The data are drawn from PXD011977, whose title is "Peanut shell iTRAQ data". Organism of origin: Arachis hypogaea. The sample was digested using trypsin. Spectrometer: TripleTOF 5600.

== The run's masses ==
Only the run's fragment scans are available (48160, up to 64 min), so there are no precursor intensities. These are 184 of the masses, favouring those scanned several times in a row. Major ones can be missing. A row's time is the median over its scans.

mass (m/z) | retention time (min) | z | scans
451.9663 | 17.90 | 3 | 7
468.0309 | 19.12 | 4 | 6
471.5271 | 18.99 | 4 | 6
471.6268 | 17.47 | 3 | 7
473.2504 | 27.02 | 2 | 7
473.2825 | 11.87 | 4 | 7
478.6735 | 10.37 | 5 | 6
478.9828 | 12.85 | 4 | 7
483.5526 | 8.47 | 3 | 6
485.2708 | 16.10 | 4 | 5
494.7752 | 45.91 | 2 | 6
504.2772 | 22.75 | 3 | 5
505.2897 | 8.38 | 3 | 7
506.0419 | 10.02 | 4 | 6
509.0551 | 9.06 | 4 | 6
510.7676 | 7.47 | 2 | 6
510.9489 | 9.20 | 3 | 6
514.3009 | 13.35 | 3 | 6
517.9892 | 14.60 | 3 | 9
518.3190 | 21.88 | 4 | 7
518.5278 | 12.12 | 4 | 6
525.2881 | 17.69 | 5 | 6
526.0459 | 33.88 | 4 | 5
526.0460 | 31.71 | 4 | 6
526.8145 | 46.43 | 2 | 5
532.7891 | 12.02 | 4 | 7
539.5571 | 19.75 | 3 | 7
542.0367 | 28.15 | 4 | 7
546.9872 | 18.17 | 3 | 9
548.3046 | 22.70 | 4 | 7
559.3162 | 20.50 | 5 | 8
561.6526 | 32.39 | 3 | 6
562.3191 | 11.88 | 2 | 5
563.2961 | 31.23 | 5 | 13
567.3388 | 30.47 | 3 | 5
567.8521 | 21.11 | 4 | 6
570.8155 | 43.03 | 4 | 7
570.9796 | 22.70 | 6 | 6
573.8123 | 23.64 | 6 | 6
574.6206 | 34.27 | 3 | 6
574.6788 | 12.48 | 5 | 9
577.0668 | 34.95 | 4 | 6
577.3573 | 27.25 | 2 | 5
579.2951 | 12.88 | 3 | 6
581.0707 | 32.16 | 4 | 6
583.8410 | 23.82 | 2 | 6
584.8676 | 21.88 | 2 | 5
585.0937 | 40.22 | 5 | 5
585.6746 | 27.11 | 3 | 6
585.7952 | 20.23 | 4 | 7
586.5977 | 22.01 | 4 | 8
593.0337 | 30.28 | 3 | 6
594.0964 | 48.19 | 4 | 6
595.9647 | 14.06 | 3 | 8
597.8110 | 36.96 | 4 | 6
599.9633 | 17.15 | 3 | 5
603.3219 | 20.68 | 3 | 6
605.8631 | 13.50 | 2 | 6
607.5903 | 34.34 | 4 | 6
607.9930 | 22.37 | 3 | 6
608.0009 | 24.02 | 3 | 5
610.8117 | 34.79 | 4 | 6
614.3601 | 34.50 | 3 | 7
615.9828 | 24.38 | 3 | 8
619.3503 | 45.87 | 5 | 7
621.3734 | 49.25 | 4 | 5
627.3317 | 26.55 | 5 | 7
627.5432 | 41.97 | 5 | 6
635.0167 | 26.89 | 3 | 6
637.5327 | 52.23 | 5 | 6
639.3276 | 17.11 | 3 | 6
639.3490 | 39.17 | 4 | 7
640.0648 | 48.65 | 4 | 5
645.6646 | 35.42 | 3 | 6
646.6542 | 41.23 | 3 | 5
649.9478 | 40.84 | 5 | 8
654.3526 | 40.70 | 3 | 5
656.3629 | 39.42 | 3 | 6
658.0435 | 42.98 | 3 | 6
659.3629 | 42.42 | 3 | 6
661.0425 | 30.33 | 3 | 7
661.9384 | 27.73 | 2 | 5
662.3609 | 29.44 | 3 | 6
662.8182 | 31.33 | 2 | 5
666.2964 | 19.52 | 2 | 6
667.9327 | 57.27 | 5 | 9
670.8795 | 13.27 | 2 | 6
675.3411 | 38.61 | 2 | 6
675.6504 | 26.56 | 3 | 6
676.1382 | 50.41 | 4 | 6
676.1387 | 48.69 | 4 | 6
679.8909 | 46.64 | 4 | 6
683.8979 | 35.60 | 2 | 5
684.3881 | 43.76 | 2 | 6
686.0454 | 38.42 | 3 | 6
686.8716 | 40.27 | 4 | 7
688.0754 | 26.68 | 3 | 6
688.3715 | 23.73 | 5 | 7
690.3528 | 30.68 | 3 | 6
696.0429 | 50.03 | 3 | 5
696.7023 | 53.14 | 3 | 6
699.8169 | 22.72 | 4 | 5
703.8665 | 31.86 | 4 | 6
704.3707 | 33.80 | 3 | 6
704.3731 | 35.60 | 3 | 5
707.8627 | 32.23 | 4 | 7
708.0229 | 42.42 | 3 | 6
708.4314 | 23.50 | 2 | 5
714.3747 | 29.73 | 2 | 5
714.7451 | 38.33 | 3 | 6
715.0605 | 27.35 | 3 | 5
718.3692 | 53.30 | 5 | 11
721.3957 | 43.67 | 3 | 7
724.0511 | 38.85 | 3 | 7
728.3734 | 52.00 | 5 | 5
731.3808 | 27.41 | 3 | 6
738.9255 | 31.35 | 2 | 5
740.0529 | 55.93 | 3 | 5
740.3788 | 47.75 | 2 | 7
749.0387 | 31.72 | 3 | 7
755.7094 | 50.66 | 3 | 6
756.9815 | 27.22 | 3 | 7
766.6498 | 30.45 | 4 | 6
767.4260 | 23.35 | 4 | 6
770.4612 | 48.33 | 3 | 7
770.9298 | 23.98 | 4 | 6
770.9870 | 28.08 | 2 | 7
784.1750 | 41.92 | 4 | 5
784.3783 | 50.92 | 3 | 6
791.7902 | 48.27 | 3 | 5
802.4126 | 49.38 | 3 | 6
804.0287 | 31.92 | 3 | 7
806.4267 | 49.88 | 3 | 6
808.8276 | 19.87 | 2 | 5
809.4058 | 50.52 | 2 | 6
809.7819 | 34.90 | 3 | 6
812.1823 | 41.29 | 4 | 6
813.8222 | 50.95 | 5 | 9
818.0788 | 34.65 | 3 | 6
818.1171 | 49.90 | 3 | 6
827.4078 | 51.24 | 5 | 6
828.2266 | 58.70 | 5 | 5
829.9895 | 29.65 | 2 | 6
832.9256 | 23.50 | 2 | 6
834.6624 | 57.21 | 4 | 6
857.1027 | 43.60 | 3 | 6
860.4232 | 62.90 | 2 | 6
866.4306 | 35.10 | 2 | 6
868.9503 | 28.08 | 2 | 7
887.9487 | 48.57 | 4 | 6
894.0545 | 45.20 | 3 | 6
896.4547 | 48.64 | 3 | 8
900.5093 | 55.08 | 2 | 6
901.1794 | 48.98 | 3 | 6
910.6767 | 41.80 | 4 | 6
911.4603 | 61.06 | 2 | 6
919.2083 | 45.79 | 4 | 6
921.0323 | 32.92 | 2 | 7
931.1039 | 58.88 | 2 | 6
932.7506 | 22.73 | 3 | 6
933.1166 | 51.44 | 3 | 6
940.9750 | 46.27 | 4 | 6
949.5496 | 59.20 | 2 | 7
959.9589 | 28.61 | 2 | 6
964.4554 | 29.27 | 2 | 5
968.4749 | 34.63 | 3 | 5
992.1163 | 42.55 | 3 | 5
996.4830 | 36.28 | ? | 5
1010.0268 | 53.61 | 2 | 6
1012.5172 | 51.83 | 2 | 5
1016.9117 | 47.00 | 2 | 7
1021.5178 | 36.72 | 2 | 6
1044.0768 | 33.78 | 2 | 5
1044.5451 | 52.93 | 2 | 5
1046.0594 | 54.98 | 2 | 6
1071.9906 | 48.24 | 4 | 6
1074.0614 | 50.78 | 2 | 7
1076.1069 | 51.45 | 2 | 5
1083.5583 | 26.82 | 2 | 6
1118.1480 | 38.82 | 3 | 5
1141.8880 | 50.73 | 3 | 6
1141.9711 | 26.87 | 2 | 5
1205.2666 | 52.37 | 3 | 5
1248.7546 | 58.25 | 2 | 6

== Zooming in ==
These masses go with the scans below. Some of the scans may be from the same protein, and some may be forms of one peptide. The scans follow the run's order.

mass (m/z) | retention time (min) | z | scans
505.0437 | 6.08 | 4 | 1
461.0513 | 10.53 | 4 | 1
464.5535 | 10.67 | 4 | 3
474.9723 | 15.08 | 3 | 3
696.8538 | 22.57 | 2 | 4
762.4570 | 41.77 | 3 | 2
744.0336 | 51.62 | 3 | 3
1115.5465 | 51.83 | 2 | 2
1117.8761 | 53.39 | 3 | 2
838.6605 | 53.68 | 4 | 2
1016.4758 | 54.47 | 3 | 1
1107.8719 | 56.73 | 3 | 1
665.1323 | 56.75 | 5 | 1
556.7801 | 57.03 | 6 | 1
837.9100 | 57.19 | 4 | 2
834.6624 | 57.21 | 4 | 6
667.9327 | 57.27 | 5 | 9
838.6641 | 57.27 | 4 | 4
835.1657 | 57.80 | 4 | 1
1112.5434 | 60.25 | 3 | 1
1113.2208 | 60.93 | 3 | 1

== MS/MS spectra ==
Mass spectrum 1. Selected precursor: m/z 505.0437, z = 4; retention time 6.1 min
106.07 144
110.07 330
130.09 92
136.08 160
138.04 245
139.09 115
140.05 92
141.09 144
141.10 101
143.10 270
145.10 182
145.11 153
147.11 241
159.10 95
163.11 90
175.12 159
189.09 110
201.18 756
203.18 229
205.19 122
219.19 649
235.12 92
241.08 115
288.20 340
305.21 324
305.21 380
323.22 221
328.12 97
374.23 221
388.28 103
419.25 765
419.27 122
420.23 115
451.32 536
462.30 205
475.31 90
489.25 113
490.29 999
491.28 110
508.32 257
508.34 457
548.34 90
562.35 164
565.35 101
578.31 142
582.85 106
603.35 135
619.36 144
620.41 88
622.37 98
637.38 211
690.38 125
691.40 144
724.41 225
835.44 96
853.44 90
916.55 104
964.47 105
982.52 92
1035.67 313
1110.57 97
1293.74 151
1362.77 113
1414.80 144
Peak annotations: tag ion = 305.21 | b1 = 419.25 | y1 = 451.32 | a2 = 462.30 | b2 = 490.29 | y2 = 508.34 | b5^2 = 582.85 | y3-18 = 619.36 | y3 = 637.38 | y4 = 724.41 | y5-18 = 835.44 | y5 = 853.44 | y6-18 = 964.47 | b4 = 1035.67 | b6 = 1293.74 | b7-18 = 1362.77 | y7 = 1414.80
Best match: (itraq8)-NAIK(itraq8)EESEGK(itraq8)
Confidence: 0.99
Other possibilities: none close
Source protein: a variant or close relative of Glyceraldehyde-3-phosphate dehydrogenase (Ahy_B08g088981, A0A444XWG6)

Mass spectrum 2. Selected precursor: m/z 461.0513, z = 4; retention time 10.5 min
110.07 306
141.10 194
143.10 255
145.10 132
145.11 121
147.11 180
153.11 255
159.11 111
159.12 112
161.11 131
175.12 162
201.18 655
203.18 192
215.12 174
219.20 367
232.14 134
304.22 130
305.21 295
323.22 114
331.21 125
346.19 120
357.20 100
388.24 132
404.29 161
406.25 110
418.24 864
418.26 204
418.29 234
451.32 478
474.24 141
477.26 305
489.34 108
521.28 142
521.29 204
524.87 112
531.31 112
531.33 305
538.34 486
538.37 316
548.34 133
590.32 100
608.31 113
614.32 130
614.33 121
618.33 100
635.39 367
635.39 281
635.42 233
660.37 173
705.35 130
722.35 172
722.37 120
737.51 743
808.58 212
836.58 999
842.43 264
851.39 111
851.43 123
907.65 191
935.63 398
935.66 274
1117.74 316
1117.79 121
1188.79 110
Peak annotations: tag ion = 305.21 | y5-18^2 = 388.24 | y1 = 451.32 | b4^2 = 524.87 | y3 = 635.39 | b1 = 737.51 | a2 = 808.58 | b2 = 836.58 | a3 = 907.65 | b3 = 935.66 | b5-18 = 1117.74 | b6-18 = 1188.79
Best match: (itraq8)-K(itraq8)VVISAPSK(itraq8)
Confidence: 0.99
Other possibilities: none close
Source protein: a variant or close relative of Glyceraldehyde-3-phosphate dehydrogenase (Ahy_B08g088981, A0A444XWG6)

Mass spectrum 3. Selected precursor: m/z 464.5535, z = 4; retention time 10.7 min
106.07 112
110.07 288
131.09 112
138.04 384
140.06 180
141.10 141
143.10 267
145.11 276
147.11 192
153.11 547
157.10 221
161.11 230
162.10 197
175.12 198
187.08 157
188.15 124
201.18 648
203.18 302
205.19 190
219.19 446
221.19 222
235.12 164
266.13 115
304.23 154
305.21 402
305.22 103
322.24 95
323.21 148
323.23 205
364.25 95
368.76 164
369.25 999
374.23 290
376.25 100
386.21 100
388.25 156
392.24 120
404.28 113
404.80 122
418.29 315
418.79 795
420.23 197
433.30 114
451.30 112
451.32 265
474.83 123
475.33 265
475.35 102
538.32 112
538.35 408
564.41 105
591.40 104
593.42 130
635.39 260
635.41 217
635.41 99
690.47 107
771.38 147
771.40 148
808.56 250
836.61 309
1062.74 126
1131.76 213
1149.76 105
Peak annotations: b1^2 = 369.25 | b2^2 = 418.79 | y1-18 = 433.30 | y1 = 451.32 | b3^2 = 475.33 | y2 = 538.35 | y3 = 635.41 | b4 = 1062.74 | b5-18 = 1131.76 | b5 = 1149.76
Best match: (itraq8)-K(itraq8)VIISAPSK(itraq8)
Confidence: 0.99
Other possibilities: none close
Source protein: Glyceraldehyde-3-phosphate dehydrogenase (Ahy_B08g088981, A0A444XWG6)

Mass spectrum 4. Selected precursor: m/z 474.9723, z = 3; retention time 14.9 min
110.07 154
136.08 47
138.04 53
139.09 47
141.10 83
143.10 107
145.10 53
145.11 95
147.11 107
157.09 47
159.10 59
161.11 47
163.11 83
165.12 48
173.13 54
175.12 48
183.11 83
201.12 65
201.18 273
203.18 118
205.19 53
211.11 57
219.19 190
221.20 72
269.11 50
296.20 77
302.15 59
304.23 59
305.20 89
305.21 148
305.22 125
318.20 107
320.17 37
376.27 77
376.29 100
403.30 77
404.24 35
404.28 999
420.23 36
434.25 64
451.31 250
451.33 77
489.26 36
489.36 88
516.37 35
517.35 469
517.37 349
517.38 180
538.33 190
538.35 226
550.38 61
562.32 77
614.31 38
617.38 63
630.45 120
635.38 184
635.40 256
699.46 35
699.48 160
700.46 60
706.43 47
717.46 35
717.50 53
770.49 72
Relative to scan 3, this peptide measures about 432.29 Da lighter. Shared peaks include that scan's y1, y2 and y3. Moved by the same mass: that scan's b4 to 630.45 (b3 here).
Peak annotations: y3^2 = 318.20 | a1 = 376.29 | b1 = 404.28 | y1 = 451.31 | a2 = 489.36 | b2 = 517.37 | y2 = 538.35 | b3 = 630.45 | y3 = 635.40 | b4-18 = 699.46 | y4 = 706.43
Best match: (itraq8)-VIISAPSK(itraq8)
Confidence: 0.99
Other possibilities: none close
Source protein: Glyceraldehyde-3-phosphate dehydrogenase (Ahy_B08g088981, A0A444XWG6)

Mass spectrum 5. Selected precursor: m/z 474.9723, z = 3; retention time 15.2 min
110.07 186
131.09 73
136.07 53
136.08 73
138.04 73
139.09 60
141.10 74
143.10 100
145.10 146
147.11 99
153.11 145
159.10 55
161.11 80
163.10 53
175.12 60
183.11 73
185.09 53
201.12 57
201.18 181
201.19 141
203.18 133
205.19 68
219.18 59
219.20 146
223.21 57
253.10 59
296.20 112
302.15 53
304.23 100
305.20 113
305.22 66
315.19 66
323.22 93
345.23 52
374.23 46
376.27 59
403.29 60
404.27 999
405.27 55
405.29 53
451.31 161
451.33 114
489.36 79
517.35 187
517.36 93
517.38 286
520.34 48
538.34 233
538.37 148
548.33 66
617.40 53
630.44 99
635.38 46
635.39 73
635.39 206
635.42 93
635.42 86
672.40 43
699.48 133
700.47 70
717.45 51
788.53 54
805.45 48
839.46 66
Same precursor as scan 4 and at about the same time. The peaks in common include that scan's b1, b2, b3, y1, y2 and y3.
Peak annotations: b1 = 404.27 | y1 = 451.31 | a2 = 489.36 | b2 = 517.36 | y2 = 538.34 | b3 = 630.44 | y3 = 635.39
Best match: (itraq8)-VIISAPSK(itraq8)
Confidence: 0.99
Other possibilities: none close
Source protein: Glyceraldehyde-3-phosphate dehydrogenase (Ahy_B08g088981, A0A444XWG6)

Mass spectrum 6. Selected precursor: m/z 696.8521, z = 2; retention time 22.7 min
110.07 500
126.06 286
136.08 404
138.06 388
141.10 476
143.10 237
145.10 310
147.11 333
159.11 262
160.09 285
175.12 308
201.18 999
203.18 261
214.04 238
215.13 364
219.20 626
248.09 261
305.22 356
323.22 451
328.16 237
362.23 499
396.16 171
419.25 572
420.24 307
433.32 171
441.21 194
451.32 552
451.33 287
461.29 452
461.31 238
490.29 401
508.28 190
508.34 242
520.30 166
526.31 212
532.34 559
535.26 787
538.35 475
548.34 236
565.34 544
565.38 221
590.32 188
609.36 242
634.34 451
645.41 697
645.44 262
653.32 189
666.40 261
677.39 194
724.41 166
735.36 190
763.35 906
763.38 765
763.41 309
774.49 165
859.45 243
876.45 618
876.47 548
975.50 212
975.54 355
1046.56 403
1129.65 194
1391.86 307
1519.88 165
Peak annotations: y2 = 248.09 | b1 = 420.24 | b2 = 535.26 | b3 = 634.34 | b4 = 763.38 | b5 = 876.47 | b6 = 975.54 | b7 = 1046.56
Best match: (itraq8)-DDVELVAVND
Confidence: 0.99
Other possibilities: none close
Source protein: Glyceraldehyde-3-phosphate dehydrogenase (Ahy_B08g088981, A0A444XWG6)

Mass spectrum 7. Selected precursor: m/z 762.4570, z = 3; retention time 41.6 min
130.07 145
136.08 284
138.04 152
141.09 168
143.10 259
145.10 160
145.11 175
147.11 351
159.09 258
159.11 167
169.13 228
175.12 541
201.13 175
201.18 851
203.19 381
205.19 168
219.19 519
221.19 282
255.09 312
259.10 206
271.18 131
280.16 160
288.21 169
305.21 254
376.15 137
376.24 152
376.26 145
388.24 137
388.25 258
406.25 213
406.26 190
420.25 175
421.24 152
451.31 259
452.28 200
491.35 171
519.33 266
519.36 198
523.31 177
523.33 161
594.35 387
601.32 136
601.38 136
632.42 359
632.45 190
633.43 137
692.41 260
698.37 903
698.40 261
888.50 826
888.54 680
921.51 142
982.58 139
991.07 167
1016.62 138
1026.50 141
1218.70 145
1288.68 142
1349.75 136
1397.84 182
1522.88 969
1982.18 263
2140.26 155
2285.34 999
Peak annotations: y1 = 175.12 | y2-17 = 271.18 | y2 = 288.21 | b1 = 406.26 | a2 = 491.35 | b2 = 519.36 | b3 = 632.42 | y6 = 692.41 | y8 = 888.54 | b13-17^2 = 991.07 | b7 = 1397.84
Best match: (itraq8)-TLLFGEK(itraq8)PVTVFGIR
Confidence: 0.90
Other possibilities: none close
Source protein: Glyceraldehyde-3-phosphate dehydrogenase (Ahy_B08g088981, A0A444XWG6)

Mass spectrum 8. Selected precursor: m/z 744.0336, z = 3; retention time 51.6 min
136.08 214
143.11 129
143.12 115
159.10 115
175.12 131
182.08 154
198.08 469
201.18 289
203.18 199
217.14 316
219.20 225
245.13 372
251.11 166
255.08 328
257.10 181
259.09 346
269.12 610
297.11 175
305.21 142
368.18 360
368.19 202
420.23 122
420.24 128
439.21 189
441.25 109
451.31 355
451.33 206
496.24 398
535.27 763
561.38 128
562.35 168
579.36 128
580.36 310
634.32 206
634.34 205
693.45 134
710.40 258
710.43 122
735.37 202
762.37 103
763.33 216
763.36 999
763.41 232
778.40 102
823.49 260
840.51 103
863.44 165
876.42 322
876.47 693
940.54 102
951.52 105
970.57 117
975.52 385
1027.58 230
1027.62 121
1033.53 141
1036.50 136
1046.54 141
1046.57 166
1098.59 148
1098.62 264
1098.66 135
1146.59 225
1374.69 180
Compared with scan 6, the neutral mass is about 837.39 Da heavier. The peaks in common include that scan's b1, b2, b3, b4, b5, b6 and b7.
Peak annotations: immonium Y = 136.08 | y1 = 182.08 | y2 = 297.11 | tag ion = 305.21 | b1 = 420.24 | b2 = 535.27 | b3 = 634.34 | b4 = 763.36 | b5 = 876.47 | b6 = 975.52 | b7 = 1046.57 | b10 = 1374.69
Best match: (itraq8)-DDVELVAVNDPFITTDY
Confidence: 0.99
Other possibilities: none close
Source protein: Glyceraldehyde-3-phosphate dehydrogenase (Ahy_B08g088981, A0A444XWG6)

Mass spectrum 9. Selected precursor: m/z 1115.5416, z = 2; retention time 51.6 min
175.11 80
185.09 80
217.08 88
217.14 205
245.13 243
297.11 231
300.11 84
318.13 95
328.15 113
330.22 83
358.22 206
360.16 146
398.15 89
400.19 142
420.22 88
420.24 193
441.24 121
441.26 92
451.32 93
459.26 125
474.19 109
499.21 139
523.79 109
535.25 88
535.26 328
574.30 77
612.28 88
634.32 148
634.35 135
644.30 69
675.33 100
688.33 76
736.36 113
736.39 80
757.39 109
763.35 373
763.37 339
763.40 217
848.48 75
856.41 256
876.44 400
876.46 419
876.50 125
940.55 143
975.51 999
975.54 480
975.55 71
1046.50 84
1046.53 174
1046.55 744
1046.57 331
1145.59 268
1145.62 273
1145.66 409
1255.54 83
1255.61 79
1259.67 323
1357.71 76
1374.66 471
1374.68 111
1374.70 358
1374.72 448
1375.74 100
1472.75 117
The same neutral mass as scan 8, in a different charge state and at about the same time. The peaks in common include scan 8's b1, b2, b3, b4, b5, b7, b10 and y2.
Peak annotations: y2 = 297.11 | int TTD = 318.13 | y3 = 398.15 | b1 = 420.24 | int PFIT = 459.26 | int NDPF = 474.19 | y4 = 499.21 | b2 = 535.26 | y5 = 612.28 | b3 = 634.35 | int PFITTD = 675.33 | b4 = 763.37 | y7 = 856.41 | b5 = 876.46 | b6 = 975.54 | b7 = 1046.57 | b8 = 1145.62 | y11 = 1255.61 | b9 = 1259.67 | b10 = 1374.70
Best match: (itraq8)-DDVELVAVNDPFITTDY
Confidence: 0.99
Other possibilities: none close
Source protein: Glyceraldehyde-3-phosphate dehydrogenase (Ahy_B08g088981, A0A444XWG6)

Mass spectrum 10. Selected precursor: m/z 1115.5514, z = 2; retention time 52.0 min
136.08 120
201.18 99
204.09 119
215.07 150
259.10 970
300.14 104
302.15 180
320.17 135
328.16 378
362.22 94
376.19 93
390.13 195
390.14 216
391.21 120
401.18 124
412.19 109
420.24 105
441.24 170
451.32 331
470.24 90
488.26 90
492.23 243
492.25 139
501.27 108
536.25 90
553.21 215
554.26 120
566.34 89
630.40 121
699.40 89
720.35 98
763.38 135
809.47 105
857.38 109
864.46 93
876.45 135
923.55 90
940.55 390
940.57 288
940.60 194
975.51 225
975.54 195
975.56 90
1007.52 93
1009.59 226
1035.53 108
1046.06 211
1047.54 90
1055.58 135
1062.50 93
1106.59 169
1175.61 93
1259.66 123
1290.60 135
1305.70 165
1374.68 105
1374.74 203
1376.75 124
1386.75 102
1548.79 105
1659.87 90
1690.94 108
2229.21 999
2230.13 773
Peak annotations: immonium Y = 136.08 | b1 = 420.24 | b4 = 763.38 | b5 = 876.45 | b6 = 975.54 | b9 = 1259.66 | b10 = 1374.68
Best match: (itraq8)-DDVELVAVNDPFITTDY
Confidence: 0.50
Other possibilities: none close
Source protein: Glyceraldehyde-3-phosphate dehydrogenase (Ahy_B08g088981, A0A444XWG6), if the peptide is right

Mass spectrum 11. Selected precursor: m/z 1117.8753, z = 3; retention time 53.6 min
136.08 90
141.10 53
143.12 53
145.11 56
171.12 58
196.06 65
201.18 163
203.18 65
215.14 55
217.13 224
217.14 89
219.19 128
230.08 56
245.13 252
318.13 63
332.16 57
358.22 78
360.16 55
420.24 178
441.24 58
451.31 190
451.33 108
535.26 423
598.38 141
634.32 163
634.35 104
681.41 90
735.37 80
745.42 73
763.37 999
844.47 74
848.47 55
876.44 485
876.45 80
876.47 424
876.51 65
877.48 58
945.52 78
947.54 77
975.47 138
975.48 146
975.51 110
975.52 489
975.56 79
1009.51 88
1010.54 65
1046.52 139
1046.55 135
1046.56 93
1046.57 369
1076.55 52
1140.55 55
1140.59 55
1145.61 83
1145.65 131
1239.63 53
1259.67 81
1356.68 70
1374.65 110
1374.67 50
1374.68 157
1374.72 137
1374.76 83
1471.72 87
Relative to scan 8, this peptide measures about 1121.53 Da heavier. Recurring here: scan 8's b1, b2, b4, b5, b6, b7 and b10.
Peak annotations: immonium Y = 136.08 | int IT = 215.14 | b1 = 420.24 | y1 = 451.31 | b2 = 535.26 | y2 = 598.38 | b3 = 634.32 | a4 = 735.37 | y3 = 745.42 | b4 = 763.37 | a5 = 848.47 | b5 = 876.47 | b6 = 975.52 | b7 = 1046.56 | y6 = 1140.59 | b8 = 1145.65 | y7-64 = 1239.63 | b9 = 1259.67 | b10-18 = 1356.68 | b10 = 1374.72
Best match: (itraq8)-DDVELVAVNDPFITTDYMTYM(ox)FK(itraq8)
Confidence: 0.90
Other possibilities: (itraq8)-DDVELVAVNDPFITTDYM(ox)TYMFK(itraq8) (confidence 0.05)
Source protein: Glyceraldehyde-3-phosphate dehydrogenase (Ahy_B08g088981, A0A444XWG6)

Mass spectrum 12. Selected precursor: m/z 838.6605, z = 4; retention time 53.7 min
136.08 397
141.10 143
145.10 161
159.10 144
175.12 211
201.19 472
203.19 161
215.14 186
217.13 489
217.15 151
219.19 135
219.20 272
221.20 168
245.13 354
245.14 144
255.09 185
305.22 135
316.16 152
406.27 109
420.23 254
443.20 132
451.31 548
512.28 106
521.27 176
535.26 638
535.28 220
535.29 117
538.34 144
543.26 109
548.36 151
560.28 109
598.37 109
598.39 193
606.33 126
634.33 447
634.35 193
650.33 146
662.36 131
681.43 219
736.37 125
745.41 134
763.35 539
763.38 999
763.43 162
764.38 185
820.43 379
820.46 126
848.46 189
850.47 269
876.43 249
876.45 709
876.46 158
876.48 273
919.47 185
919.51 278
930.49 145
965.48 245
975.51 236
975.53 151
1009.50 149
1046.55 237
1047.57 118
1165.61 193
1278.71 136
Same neutral mass as scan 11, at another charge and at about the same time. Shared peaks include scan 11's b3, b4, b5, b6, b7, y1, y2 and y3.
Peak annotations: b1 = 420.23 | y1 = 451.31 | b2 = 535.26 | y2 = 598.39 | a3 = 606.33 | b3 = 634.33 | y3 = 745.41 | b4 = 763.38 | a5 = 848.46 | b5 = 876.46 | b6 = 975.53 | y5 = 1009.50 | b7 = 1046.55
Best match: (itraq8)-DDVELVAVNDPFITTDYMTYM(ox)FK(itraq8)
Confidence: 0.85
Other possibilities: none close
Source protein: Glyceraldehyde-3-phosphate dehydrogenase (Ahy_B08g088981, A0A444XWG6)

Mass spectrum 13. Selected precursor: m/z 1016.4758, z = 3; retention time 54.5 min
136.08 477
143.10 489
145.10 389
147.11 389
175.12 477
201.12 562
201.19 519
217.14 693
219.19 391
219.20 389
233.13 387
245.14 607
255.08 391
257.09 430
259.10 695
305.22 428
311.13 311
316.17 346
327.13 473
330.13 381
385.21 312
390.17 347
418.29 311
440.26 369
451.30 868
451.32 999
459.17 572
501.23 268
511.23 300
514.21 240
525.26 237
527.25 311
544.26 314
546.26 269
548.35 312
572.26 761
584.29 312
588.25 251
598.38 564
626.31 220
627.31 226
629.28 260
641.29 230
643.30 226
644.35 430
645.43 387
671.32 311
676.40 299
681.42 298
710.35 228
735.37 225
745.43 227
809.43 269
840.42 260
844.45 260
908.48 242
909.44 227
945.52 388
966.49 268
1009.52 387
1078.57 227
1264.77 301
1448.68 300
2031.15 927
Against scan 11, this peptide measures about 304.20 Da lighter. The peaks in common include scan 11's y1, y2 and y3. Moved by the same mass: that scan's b3 to 330.13, b4 to 459.17, b5 to 572.26, b6 to 671.32.
Peak annotations: immonium Y = 136.08 | b3 = 330.13 | y1 = 451.32 | b4 = 459.17 | a5 = 544.26 | b5 = 572.26 | y2 = 598.38 | b6 = 671.32 | y3-64 = 681.42 | y3 = 745.43 | y4 = 908.48 | y5 = 1009.52
Best match: DDVELVAVNDPFITTDYMTYM(ox)FK(itraq8)
Confidence: 0.90
Other possibilities: none close
Source protein: Glyceraldehyde-3-phosphate dehydrogenase (Ahy_B08g088981, A0A444XWG6)

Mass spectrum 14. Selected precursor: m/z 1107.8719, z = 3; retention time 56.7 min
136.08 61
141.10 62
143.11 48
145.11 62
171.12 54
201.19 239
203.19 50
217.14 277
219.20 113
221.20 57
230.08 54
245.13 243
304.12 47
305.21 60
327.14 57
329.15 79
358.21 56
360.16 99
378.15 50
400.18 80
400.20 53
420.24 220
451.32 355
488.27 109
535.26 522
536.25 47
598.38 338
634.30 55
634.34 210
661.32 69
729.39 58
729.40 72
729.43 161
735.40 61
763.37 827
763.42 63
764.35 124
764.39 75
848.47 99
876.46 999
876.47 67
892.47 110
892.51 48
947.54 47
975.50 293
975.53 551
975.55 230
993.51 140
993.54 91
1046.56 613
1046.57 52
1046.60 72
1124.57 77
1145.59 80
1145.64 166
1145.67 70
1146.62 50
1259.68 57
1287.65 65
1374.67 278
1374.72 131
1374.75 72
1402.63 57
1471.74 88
Against scan 6, the neutral mass is about 1928.90 Da heavier. Shared peaks include scan 6's b1, b2, b3, b4, b5, b6 and b7.
Peak annotations: immonium Y = 136.08 | int ND = 230.08 | tag ion = 305.21 | int PFI = 358.21 | int AVND = 400.18 | b1 = 420.24 | y1 = 451.32 | y5-18^2 = 488.27 | b2 = 535.26 | y2 = 598.38 | b3 = 634.34 | int PFISTD = 661.32 | y3 = 729.43 | b4 = 763.37 | a5 = 848.47 | b5 = 876.47 | y4 = 892.47 | b6 = 975.53 | y5 = 993.54 | b7 = 1046.57 | y6 = 1124.57 | b8 = 1145.64 | b9 = 1259.68 | y7 = 1287.65 | b10 = 1374.72 | b11 = 1471.74
Best match: (itraq8)-DDVELVAVNDPFISTDYMTYMFK(itraq8)
Confidence: 0.99
Other possibilities: none close
Source protein: a variant or close relative of Glyceraldehyde-3-phosphate dehydrogenase (Ahy_B08g088981, A0A444XWG6)

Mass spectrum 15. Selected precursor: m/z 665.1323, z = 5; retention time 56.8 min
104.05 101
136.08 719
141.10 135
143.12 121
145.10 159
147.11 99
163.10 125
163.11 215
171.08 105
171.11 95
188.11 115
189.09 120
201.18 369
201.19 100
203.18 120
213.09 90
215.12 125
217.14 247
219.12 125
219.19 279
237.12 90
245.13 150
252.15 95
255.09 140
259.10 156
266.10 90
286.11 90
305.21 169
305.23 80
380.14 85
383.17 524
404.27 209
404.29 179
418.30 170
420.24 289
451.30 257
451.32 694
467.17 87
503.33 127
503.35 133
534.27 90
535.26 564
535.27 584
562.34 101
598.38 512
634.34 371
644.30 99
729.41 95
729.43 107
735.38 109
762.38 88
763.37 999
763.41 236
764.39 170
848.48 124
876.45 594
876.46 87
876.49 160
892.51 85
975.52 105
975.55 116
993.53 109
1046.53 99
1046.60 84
The same neutral mass as scan 14, at another charge and at about the same time. Recurring here: scan 14's b3, b4, b5, b6, y1, y2, y3 and y5.
Peak annotations: immonium M = 104.05 | immonium Y = 136.08 | int TDY = 380.14 | b1 = 420.24 | y1 = 451.32 | b2 = 535.27 | y2 = 598.38 | b3 = 634.34 | y3 = 729.43 | b4 = 763.37 | b5 = 876.46 | y4 = 892.51 | b6 = 975.52 | y5 = 993.53
Best match: (itraq8)-DDVELVAVNDPFISTDYMTYMFK(itraq8)
Confidence: 0.99
Other possibilities: none close
Source protein: a variant or close relative of Glyceraldehyde-3-phosphate dehydrogenase (Ahy_B08g088981, A0A444XWG6)

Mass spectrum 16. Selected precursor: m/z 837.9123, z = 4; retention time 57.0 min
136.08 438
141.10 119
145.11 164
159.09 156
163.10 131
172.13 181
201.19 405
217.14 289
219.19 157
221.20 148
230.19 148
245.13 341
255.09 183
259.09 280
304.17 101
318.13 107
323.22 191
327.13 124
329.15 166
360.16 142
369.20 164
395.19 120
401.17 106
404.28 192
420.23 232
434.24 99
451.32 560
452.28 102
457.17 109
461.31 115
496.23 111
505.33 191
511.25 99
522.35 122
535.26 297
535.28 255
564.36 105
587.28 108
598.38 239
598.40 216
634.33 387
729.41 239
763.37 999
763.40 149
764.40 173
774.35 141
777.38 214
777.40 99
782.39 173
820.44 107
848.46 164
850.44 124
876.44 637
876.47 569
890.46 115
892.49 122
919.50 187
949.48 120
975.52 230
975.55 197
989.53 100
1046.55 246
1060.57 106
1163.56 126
Compared with scan 6, this peptide measures about 1955.93 Da heavier. Shared peaks include that scan's b1, b2, b3, b4, b5 and b7.
Peak annotations: immonium Y = 136.08 | b1 = 420.23 | y1 = 451.32 | b2 = 535.26 | y2 = 598.38 | b3 = 634.33 | y3 = 729.41 | b4 = 763.37 | b5 = 876.47 | y4 = 892.49 | b6 = 975.52 | b7 = 1046.55
Best match: (itraq8)-DDVELVAVNDPFINTDYMTYMFK(itraq8)
Confidence: 0.90
Other possibilities: none close
Source protein: a variant or close relative of Glyceraldehyde-3-phosphate dehydrogenase (Ahy_B08g088981, A0A444XWG6)

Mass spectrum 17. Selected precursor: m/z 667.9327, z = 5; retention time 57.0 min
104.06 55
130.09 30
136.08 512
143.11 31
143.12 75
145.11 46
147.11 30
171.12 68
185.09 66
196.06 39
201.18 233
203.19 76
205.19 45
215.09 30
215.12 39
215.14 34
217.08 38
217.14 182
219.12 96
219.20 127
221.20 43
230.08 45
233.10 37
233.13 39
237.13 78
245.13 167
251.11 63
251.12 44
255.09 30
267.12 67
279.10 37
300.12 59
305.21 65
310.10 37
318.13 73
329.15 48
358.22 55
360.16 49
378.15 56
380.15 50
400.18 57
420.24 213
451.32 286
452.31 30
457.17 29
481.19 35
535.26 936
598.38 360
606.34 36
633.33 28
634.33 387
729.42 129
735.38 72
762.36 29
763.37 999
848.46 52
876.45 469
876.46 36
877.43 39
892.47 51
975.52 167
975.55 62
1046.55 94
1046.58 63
Relative to scan 11, the neutral mass is about 15.98 Da lighter. Recurring here: that scan's b2, b3, b4, b5, b6, b7, y1 and y2.
Peak annotations: immonium M = 104.06 | int DY = 279.10 | tag ion = 305.21 | int DPF = 360.16 | int AVND = 400.18 | b1 = 420.24 | y1 = 451.32 | int TTDY = 481.19 | b2 = 535.26 | y2 = 598.38 | a3 = 606.34 | b3 = 634.33 | y3 = 729.42 | a4 = 735.38 | b4 = 763.37 | a5 = 848.46 | b5 = 876.46 | y4 = 892.47 | b6 = 975.52 | b7 = 1046.58
Best match: (itraq8)-DDVELVAVNDPFITTDYMTYMFK(itraq8)
Confidence: 0.90
Other possibilities: none close
Source protein: Glyceraldehyde-3-phosphate dehydrogenase (Ahy_B08g088981, A0A444XWG6)

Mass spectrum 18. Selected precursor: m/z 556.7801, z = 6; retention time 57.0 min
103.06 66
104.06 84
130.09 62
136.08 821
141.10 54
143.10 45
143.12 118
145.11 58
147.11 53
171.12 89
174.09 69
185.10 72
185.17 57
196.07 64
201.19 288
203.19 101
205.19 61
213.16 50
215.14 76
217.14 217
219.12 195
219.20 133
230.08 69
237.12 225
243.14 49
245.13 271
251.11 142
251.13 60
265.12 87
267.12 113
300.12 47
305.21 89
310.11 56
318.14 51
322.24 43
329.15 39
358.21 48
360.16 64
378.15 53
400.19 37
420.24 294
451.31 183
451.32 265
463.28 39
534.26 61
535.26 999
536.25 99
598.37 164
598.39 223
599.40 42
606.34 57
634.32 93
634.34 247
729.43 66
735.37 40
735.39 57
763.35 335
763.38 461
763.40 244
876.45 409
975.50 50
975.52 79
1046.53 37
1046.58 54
Same neutral mass as scan 17, at another charge and at about the same time. The peaks in common include that scan's b3, b4, b5, b6, b7, y1, y2 and y3.
Peak annotations: tag ion = 305.21 | int DPF = 360.16 | b1 = 420.24 | y1 = 451.32 | b2 = 535.26 | y2 = 598.39 | a3 = 606.34 | b3 = 634.34 | y3 = 729.43 | b4 = 763.38 | b5 = 876.45 | b6 = 975.52 | b7 = 1046.58
Best match: (itraq8)-DDVELVAVNDPFITTDYMTYMFK(itraq8)
Confidence: 0.90
Other possibilities: none close
Source protein: Glyceraldehyde-3-phosphate dehydrogenase (Ahy_B08g088981, A0A444XWG6)

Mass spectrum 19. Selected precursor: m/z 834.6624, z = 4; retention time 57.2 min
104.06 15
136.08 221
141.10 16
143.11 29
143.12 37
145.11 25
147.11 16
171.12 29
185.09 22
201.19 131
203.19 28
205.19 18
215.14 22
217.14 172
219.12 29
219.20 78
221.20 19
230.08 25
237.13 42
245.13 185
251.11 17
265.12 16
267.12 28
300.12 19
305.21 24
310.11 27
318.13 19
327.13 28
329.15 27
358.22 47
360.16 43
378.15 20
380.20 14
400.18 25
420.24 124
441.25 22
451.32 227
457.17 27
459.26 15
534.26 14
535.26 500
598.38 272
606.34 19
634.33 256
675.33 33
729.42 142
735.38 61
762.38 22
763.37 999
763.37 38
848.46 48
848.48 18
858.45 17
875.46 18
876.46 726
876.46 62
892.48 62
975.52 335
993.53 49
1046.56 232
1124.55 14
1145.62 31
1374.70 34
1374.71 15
The same neutral mass as scan 17, in a different charge state and at about the same time. Recurring here: that scan's b4, b5, b6, b7, y1, y2, y3 and y4.
Peak annotations: tag ion = 305.21 | b1 = 420.24 | y1 = 451.32 | int PFIT = 459.26 | b2 = 535.26 | y2 = 598.38 | a3 = 606.34 | b3 = 634.33 | int PFITTD = 675.33 | y3 = 729.42 | a4 = 735.38 | b4 = 763.37 | a5 = 848.46 | b5-18 = 858.45 | y4-17 = 875.46 | b5 = 876.46 | y4 = 892.48 | b6 = 975.52 | y5 = 993.53 | b7 = 1046.56 | b8 = 1145.62 | b10 = 1374.71
Best match: (itraq8)-DDVELVAVNDPFITTDYMTYMFK(itraq8)
Confidence: 0.99
Other possibilities: none close
Source protein: Glyceraldehyde-3-phosphate dehydrogenase (Ahy_B08g088981, A0A444XWG6)

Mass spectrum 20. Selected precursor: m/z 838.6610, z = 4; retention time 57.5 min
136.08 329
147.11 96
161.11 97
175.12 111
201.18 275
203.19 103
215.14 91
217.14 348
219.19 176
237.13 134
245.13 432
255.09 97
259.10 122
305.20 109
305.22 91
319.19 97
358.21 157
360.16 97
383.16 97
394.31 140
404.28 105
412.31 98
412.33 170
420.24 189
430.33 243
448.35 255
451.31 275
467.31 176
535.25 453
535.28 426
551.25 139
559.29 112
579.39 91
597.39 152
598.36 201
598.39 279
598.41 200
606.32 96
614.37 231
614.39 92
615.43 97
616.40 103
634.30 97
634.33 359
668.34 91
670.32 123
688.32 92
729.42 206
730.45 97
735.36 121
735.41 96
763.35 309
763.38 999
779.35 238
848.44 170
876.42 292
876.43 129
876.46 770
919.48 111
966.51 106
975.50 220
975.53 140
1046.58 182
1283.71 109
Same precursor as scan 12, but 4 min later. A modification may sit on another residue here, which would move the fragments between the two sites. Recurring here: scan 12's b1, b3, b4, b5, b6, y1 and y2.
Peak annotations: immonium Y = 136.08 | int PFI = 358.21 | int DPF = 360.16 | b1 = 420.24 | y1 = 451.31 | b2 = 535.28 | y2 = 598.39 | b3 = 634.33 | y3 = 729.42 | b4 = 763.38 | b5 = 876.46 | b6 = 975.53 | b7 = 1046.58
Best match: (itraq8)-DDVELVAVNDPFITTDYM(ox)TYMFK(itraq8)
Confidence: 0.85
Other possibilities: none close
Source protein: Glyceraldehyde-3-phosphate dehydrogenase (Ahy_B08g088981, A0A444XWG6)

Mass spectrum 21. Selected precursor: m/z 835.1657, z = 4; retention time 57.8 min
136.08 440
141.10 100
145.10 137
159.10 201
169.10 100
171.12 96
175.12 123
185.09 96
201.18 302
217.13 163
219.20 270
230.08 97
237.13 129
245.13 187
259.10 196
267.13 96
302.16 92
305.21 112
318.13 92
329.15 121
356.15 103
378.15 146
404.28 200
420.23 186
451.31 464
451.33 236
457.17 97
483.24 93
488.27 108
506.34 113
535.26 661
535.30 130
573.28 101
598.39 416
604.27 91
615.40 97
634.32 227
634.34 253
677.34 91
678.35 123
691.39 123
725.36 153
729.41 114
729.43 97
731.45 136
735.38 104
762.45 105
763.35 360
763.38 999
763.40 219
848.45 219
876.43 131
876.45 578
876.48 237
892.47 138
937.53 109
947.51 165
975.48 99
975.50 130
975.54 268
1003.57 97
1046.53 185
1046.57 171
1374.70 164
Relative to scan 15, this peptide measures about 16.01 Da heavier. Shared peaks include scan 15's b2, b3, b4, b5, b6, y2 and y3.
Peak annotations: immonium Y = 136.08 | b1 = 420.23 | y5-18^2 = 488.27 | b2 = 535.26 | y2 = 598.39 | b3 = 634.34 | y3 = 729.43 | b4 = 763.38 | b5 = 876.45 | b6 = 975.54 | b7 = 1046.57 | b10 = 1374.70
Best match: (itraq8)-DDVELVAVNDPFISTDYM(ox)TYMFK(itraq8)
Confidence: 0.85
Other possibilities: none close
Source protein: a variant or close relative of Glyceraldehyde-3-phosphate dehydrogenase (Ahy_B08g088981, A0A444XWG6)

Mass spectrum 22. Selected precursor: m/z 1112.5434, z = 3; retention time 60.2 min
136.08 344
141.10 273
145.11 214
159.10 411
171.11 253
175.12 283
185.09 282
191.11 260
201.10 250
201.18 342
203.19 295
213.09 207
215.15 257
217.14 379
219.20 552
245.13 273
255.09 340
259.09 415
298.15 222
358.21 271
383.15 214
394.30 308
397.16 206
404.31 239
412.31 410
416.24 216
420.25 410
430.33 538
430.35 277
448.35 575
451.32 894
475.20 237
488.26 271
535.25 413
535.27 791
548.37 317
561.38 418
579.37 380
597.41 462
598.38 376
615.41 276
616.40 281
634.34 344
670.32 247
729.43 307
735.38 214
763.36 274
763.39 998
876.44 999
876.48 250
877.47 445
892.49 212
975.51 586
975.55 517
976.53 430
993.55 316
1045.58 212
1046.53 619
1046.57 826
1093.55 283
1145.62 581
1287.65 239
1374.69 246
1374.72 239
Same neutral mass as scan 19, in a different charge state, but 3 min later. Shared peaks include that scan's b7, b8, b10, y1, y2, y3, y4 and y5.
Peak annotations: immonium Y = 136.08 | int PFI = 358.21 | b1 = 420.25 | y1 = 451.32 | y5-18^2 = 488.26 | b2 = 535.27 | y2 = 598.38 | b3 = 634.34 | y3 = 729.43 | b4 = 763.39 | b5 = 876.48 | y4 = 892.49 | y5-18 = 975.51 | b6 = 975.55 | y5-17 = 976.53 | y5 = 993.55 | b7 = 1046.57 | b8 = 1145.62 | y7 = 1287.65 | b10 = 1374.72
Best match: (itraq8)-DDVELVAVNDPFITTDYMTYMFK(itraq8)
Confidence: 0.99
Other possibilities: none close
Source protein: Glyceraldehyde-3-phosphate dehydrogenase (Ahy_B08g088981, A0A444XWG6)

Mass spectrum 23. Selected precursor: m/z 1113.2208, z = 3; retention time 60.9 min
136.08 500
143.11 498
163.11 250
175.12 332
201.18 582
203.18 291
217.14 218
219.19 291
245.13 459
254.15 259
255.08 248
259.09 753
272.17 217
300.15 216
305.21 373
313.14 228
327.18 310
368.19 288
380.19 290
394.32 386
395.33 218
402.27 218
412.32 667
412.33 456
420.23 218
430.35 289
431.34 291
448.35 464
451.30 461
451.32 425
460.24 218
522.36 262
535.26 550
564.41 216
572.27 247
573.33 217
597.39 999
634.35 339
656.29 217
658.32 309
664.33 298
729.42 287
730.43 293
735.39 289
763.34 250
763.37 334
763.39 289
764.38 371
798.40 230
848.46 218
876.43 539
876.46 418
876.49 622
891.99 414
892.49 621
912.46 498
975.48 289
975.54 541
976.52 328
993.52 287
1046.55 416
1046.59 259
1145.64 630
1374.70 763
The same neutral mass as scan 21, in a different charge state, but 3 min later. Shared peaks include that scan's b2, b4, b5, b6, b7, b10 and y3.
Peak annotations: tag ion = 305.21 | y1 = 451.32 | b2 = 535.26 | y3 = 729.42 | b4 = 763.37 | b5 = 876.46 | y4 = 892.49 | b6 = 975.54 | y5-17 = 976.52 | y5 = 993.52 | b7 = 1046.55 | b8 = 1145.64 | b10 = 1374.70
Best match: (itraq8)-DDVELVAVNDPFISTDYM(ox)TYMFK(itraq8)
Confidence: 0.90
Other possibilities: none close
Source protein: a variant or close relative of Glyceraldehyde-3-phosphate dehydrogenase (Ahy_B08g088981, A0A444XWG6)

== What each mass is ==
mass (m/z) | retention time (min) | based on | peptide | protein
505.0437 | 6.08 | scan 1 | (itraq8)-NAIK(itraq8)EESEGK(itraq8) | a variant or close relative of Glyceraldehyde-3-phosphate dehydrogenase (A0A444XWG6)
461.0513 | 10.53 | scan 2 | (itraq8)-K(itraq8)VVISAPSK(itraq8) | a variant or close relative of Glyceraldehyde-3-phosphate dehydrogenase (A0A444XWG6)
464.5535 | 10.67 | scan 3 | (itraq8)-K(itraq8)VIISAPSK(itraq8) | Glyceraldehyde-3-phosphate dehydrogenase (A0A444XWG6)
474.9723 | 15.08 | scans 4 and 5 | (itraq8)-VIISAPSK(itraq8) | Glyceraldehyde-3-phosphate dehydrogenase (A0A444XWG6)
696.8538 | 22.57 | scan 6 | (itraq8)-DDVELVAVND | Glyceraldehyde-3-phosphate dehydrogenase (A0A444XWG6)
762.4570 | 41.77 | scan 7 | (itraq8)-TLLFGEK(itraq8)PVTVFGIR | Glyceraldehyde-3-phosphate dehydrogenase (A0A444XWG6)
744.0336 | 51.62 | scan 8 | (itraq8)-DDVELVAVNDPFITTDY | Glyceraldehyde-3-phosphate dehydrogenase (A0A444XWG6)
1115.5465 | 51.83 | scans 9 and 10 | (itraq8)-DDVELVAVNDPFITTDY | Glyceraldehyde-3-phosphate dehydrogenase (A0A444XWG6)
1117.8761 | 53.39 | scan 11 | (itraq8)-DDVELVAVNDPFITTDYMTYM(ox)FK(itraq8) (site uncertain) | Glyceraldehyde-3-phosphate dehydrogenase (A0A444XWG6)
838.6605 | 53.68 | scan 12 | (itraq8)-DDVELVAVNDPFITTDYMTYM(ox)FK(itraq8) | Glyceraldehyde-3-phosphate dehydrogenase (A0A444XWG6)
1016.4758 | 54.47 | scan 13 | DDVELVAVNDPFITTDYMTYM(ox)FK(itraq8) | Glyceraldehyde-3-phosphate dehydrogenase (A0A444XWG6)
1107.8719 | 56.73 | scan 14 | (itraq8)-DDVELVAVNDPFISTDYMTYMFK(itraq8) | a variant or close relative of Glyceraldehyde-3-phosphate dehydrogenase (A0A444XWG6)
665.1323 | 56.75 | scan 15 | (itraq8)-DDVELVAVNDPFISTDYMTYMFK(itraq8) | a variant or close relative of Glyceraldehyde-3-phosphate dehydrogenase (A0A444XWG6)
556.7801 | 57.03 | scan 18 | (itraq8)-DDVELVAVNDPFITTDYMTYMFK(itraq8) | Glyceraldehyde-3-phosphate dehydrogenase (A0A444XWG6)
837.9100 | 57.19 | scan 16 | (itraq8)-DDVELVAVNDPFINTDYMTYMFK(itraq8) | a variant or close relative of Glyceraldehyde-3-phosphate dehydrogenase (A0A444XWG6)
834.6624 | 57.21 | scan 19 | (itraq8)-DDVELVAVNDPFITTDYMTYMFK(itraq8) | Glyceraldehyde-3-phosphate dehydrogenase (A0A444XWG6)
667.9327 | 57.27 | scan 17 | (itraq8)-DDVELVAVNDPFITTDYMTYMFK(itraq8) | Glyceraldehyde-3-phosphate dehydrogenase (A0A444XWG6)
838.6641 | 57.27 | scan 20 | (itraq8)-DDVELVAVNDPFITTDYM(ox)TYMFK(itraq8) | Glyceraldehyde-3-phosphate dehydrogenase (A0A444XWG6)
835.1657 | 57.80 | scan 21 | (itraq8)-DDVELVAVNDPFISTDYM(ox)TYMFK(itraq8) | a variant or close relative of Glyceraldehyde-3-phosphate dehydrogenase (A0A444XWG6)
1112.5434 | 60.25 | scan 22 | (itraq8)-DDVELVAVNDPFITTDYMTYMFK(itraq8) | Glyceraldehyde-3-phosphate dehydrogenase (A0A444XWG6)
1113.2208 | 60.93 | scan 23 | (itraq8)-DDVELVAVNDPFISTDYM(ox)TYMFK(itraq8) | a variant or close relative of Glyceraldehyde-3-phosphate dehydrogenase (A0A444XWG6)

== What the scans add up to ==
- Scans 1, 2, 3, 4, 5, 6, 7, 8, 9, 11, 12, 13, 14, 15, 16, 17, 18, 19, 20, 21, 22 and 23: 10 peptides of Glyceraldehyde-3-phosphate dehydrogenase (Ahy_B08g088981, A0A444XWG6) or of its close relatives. Scan 10 may belong here too.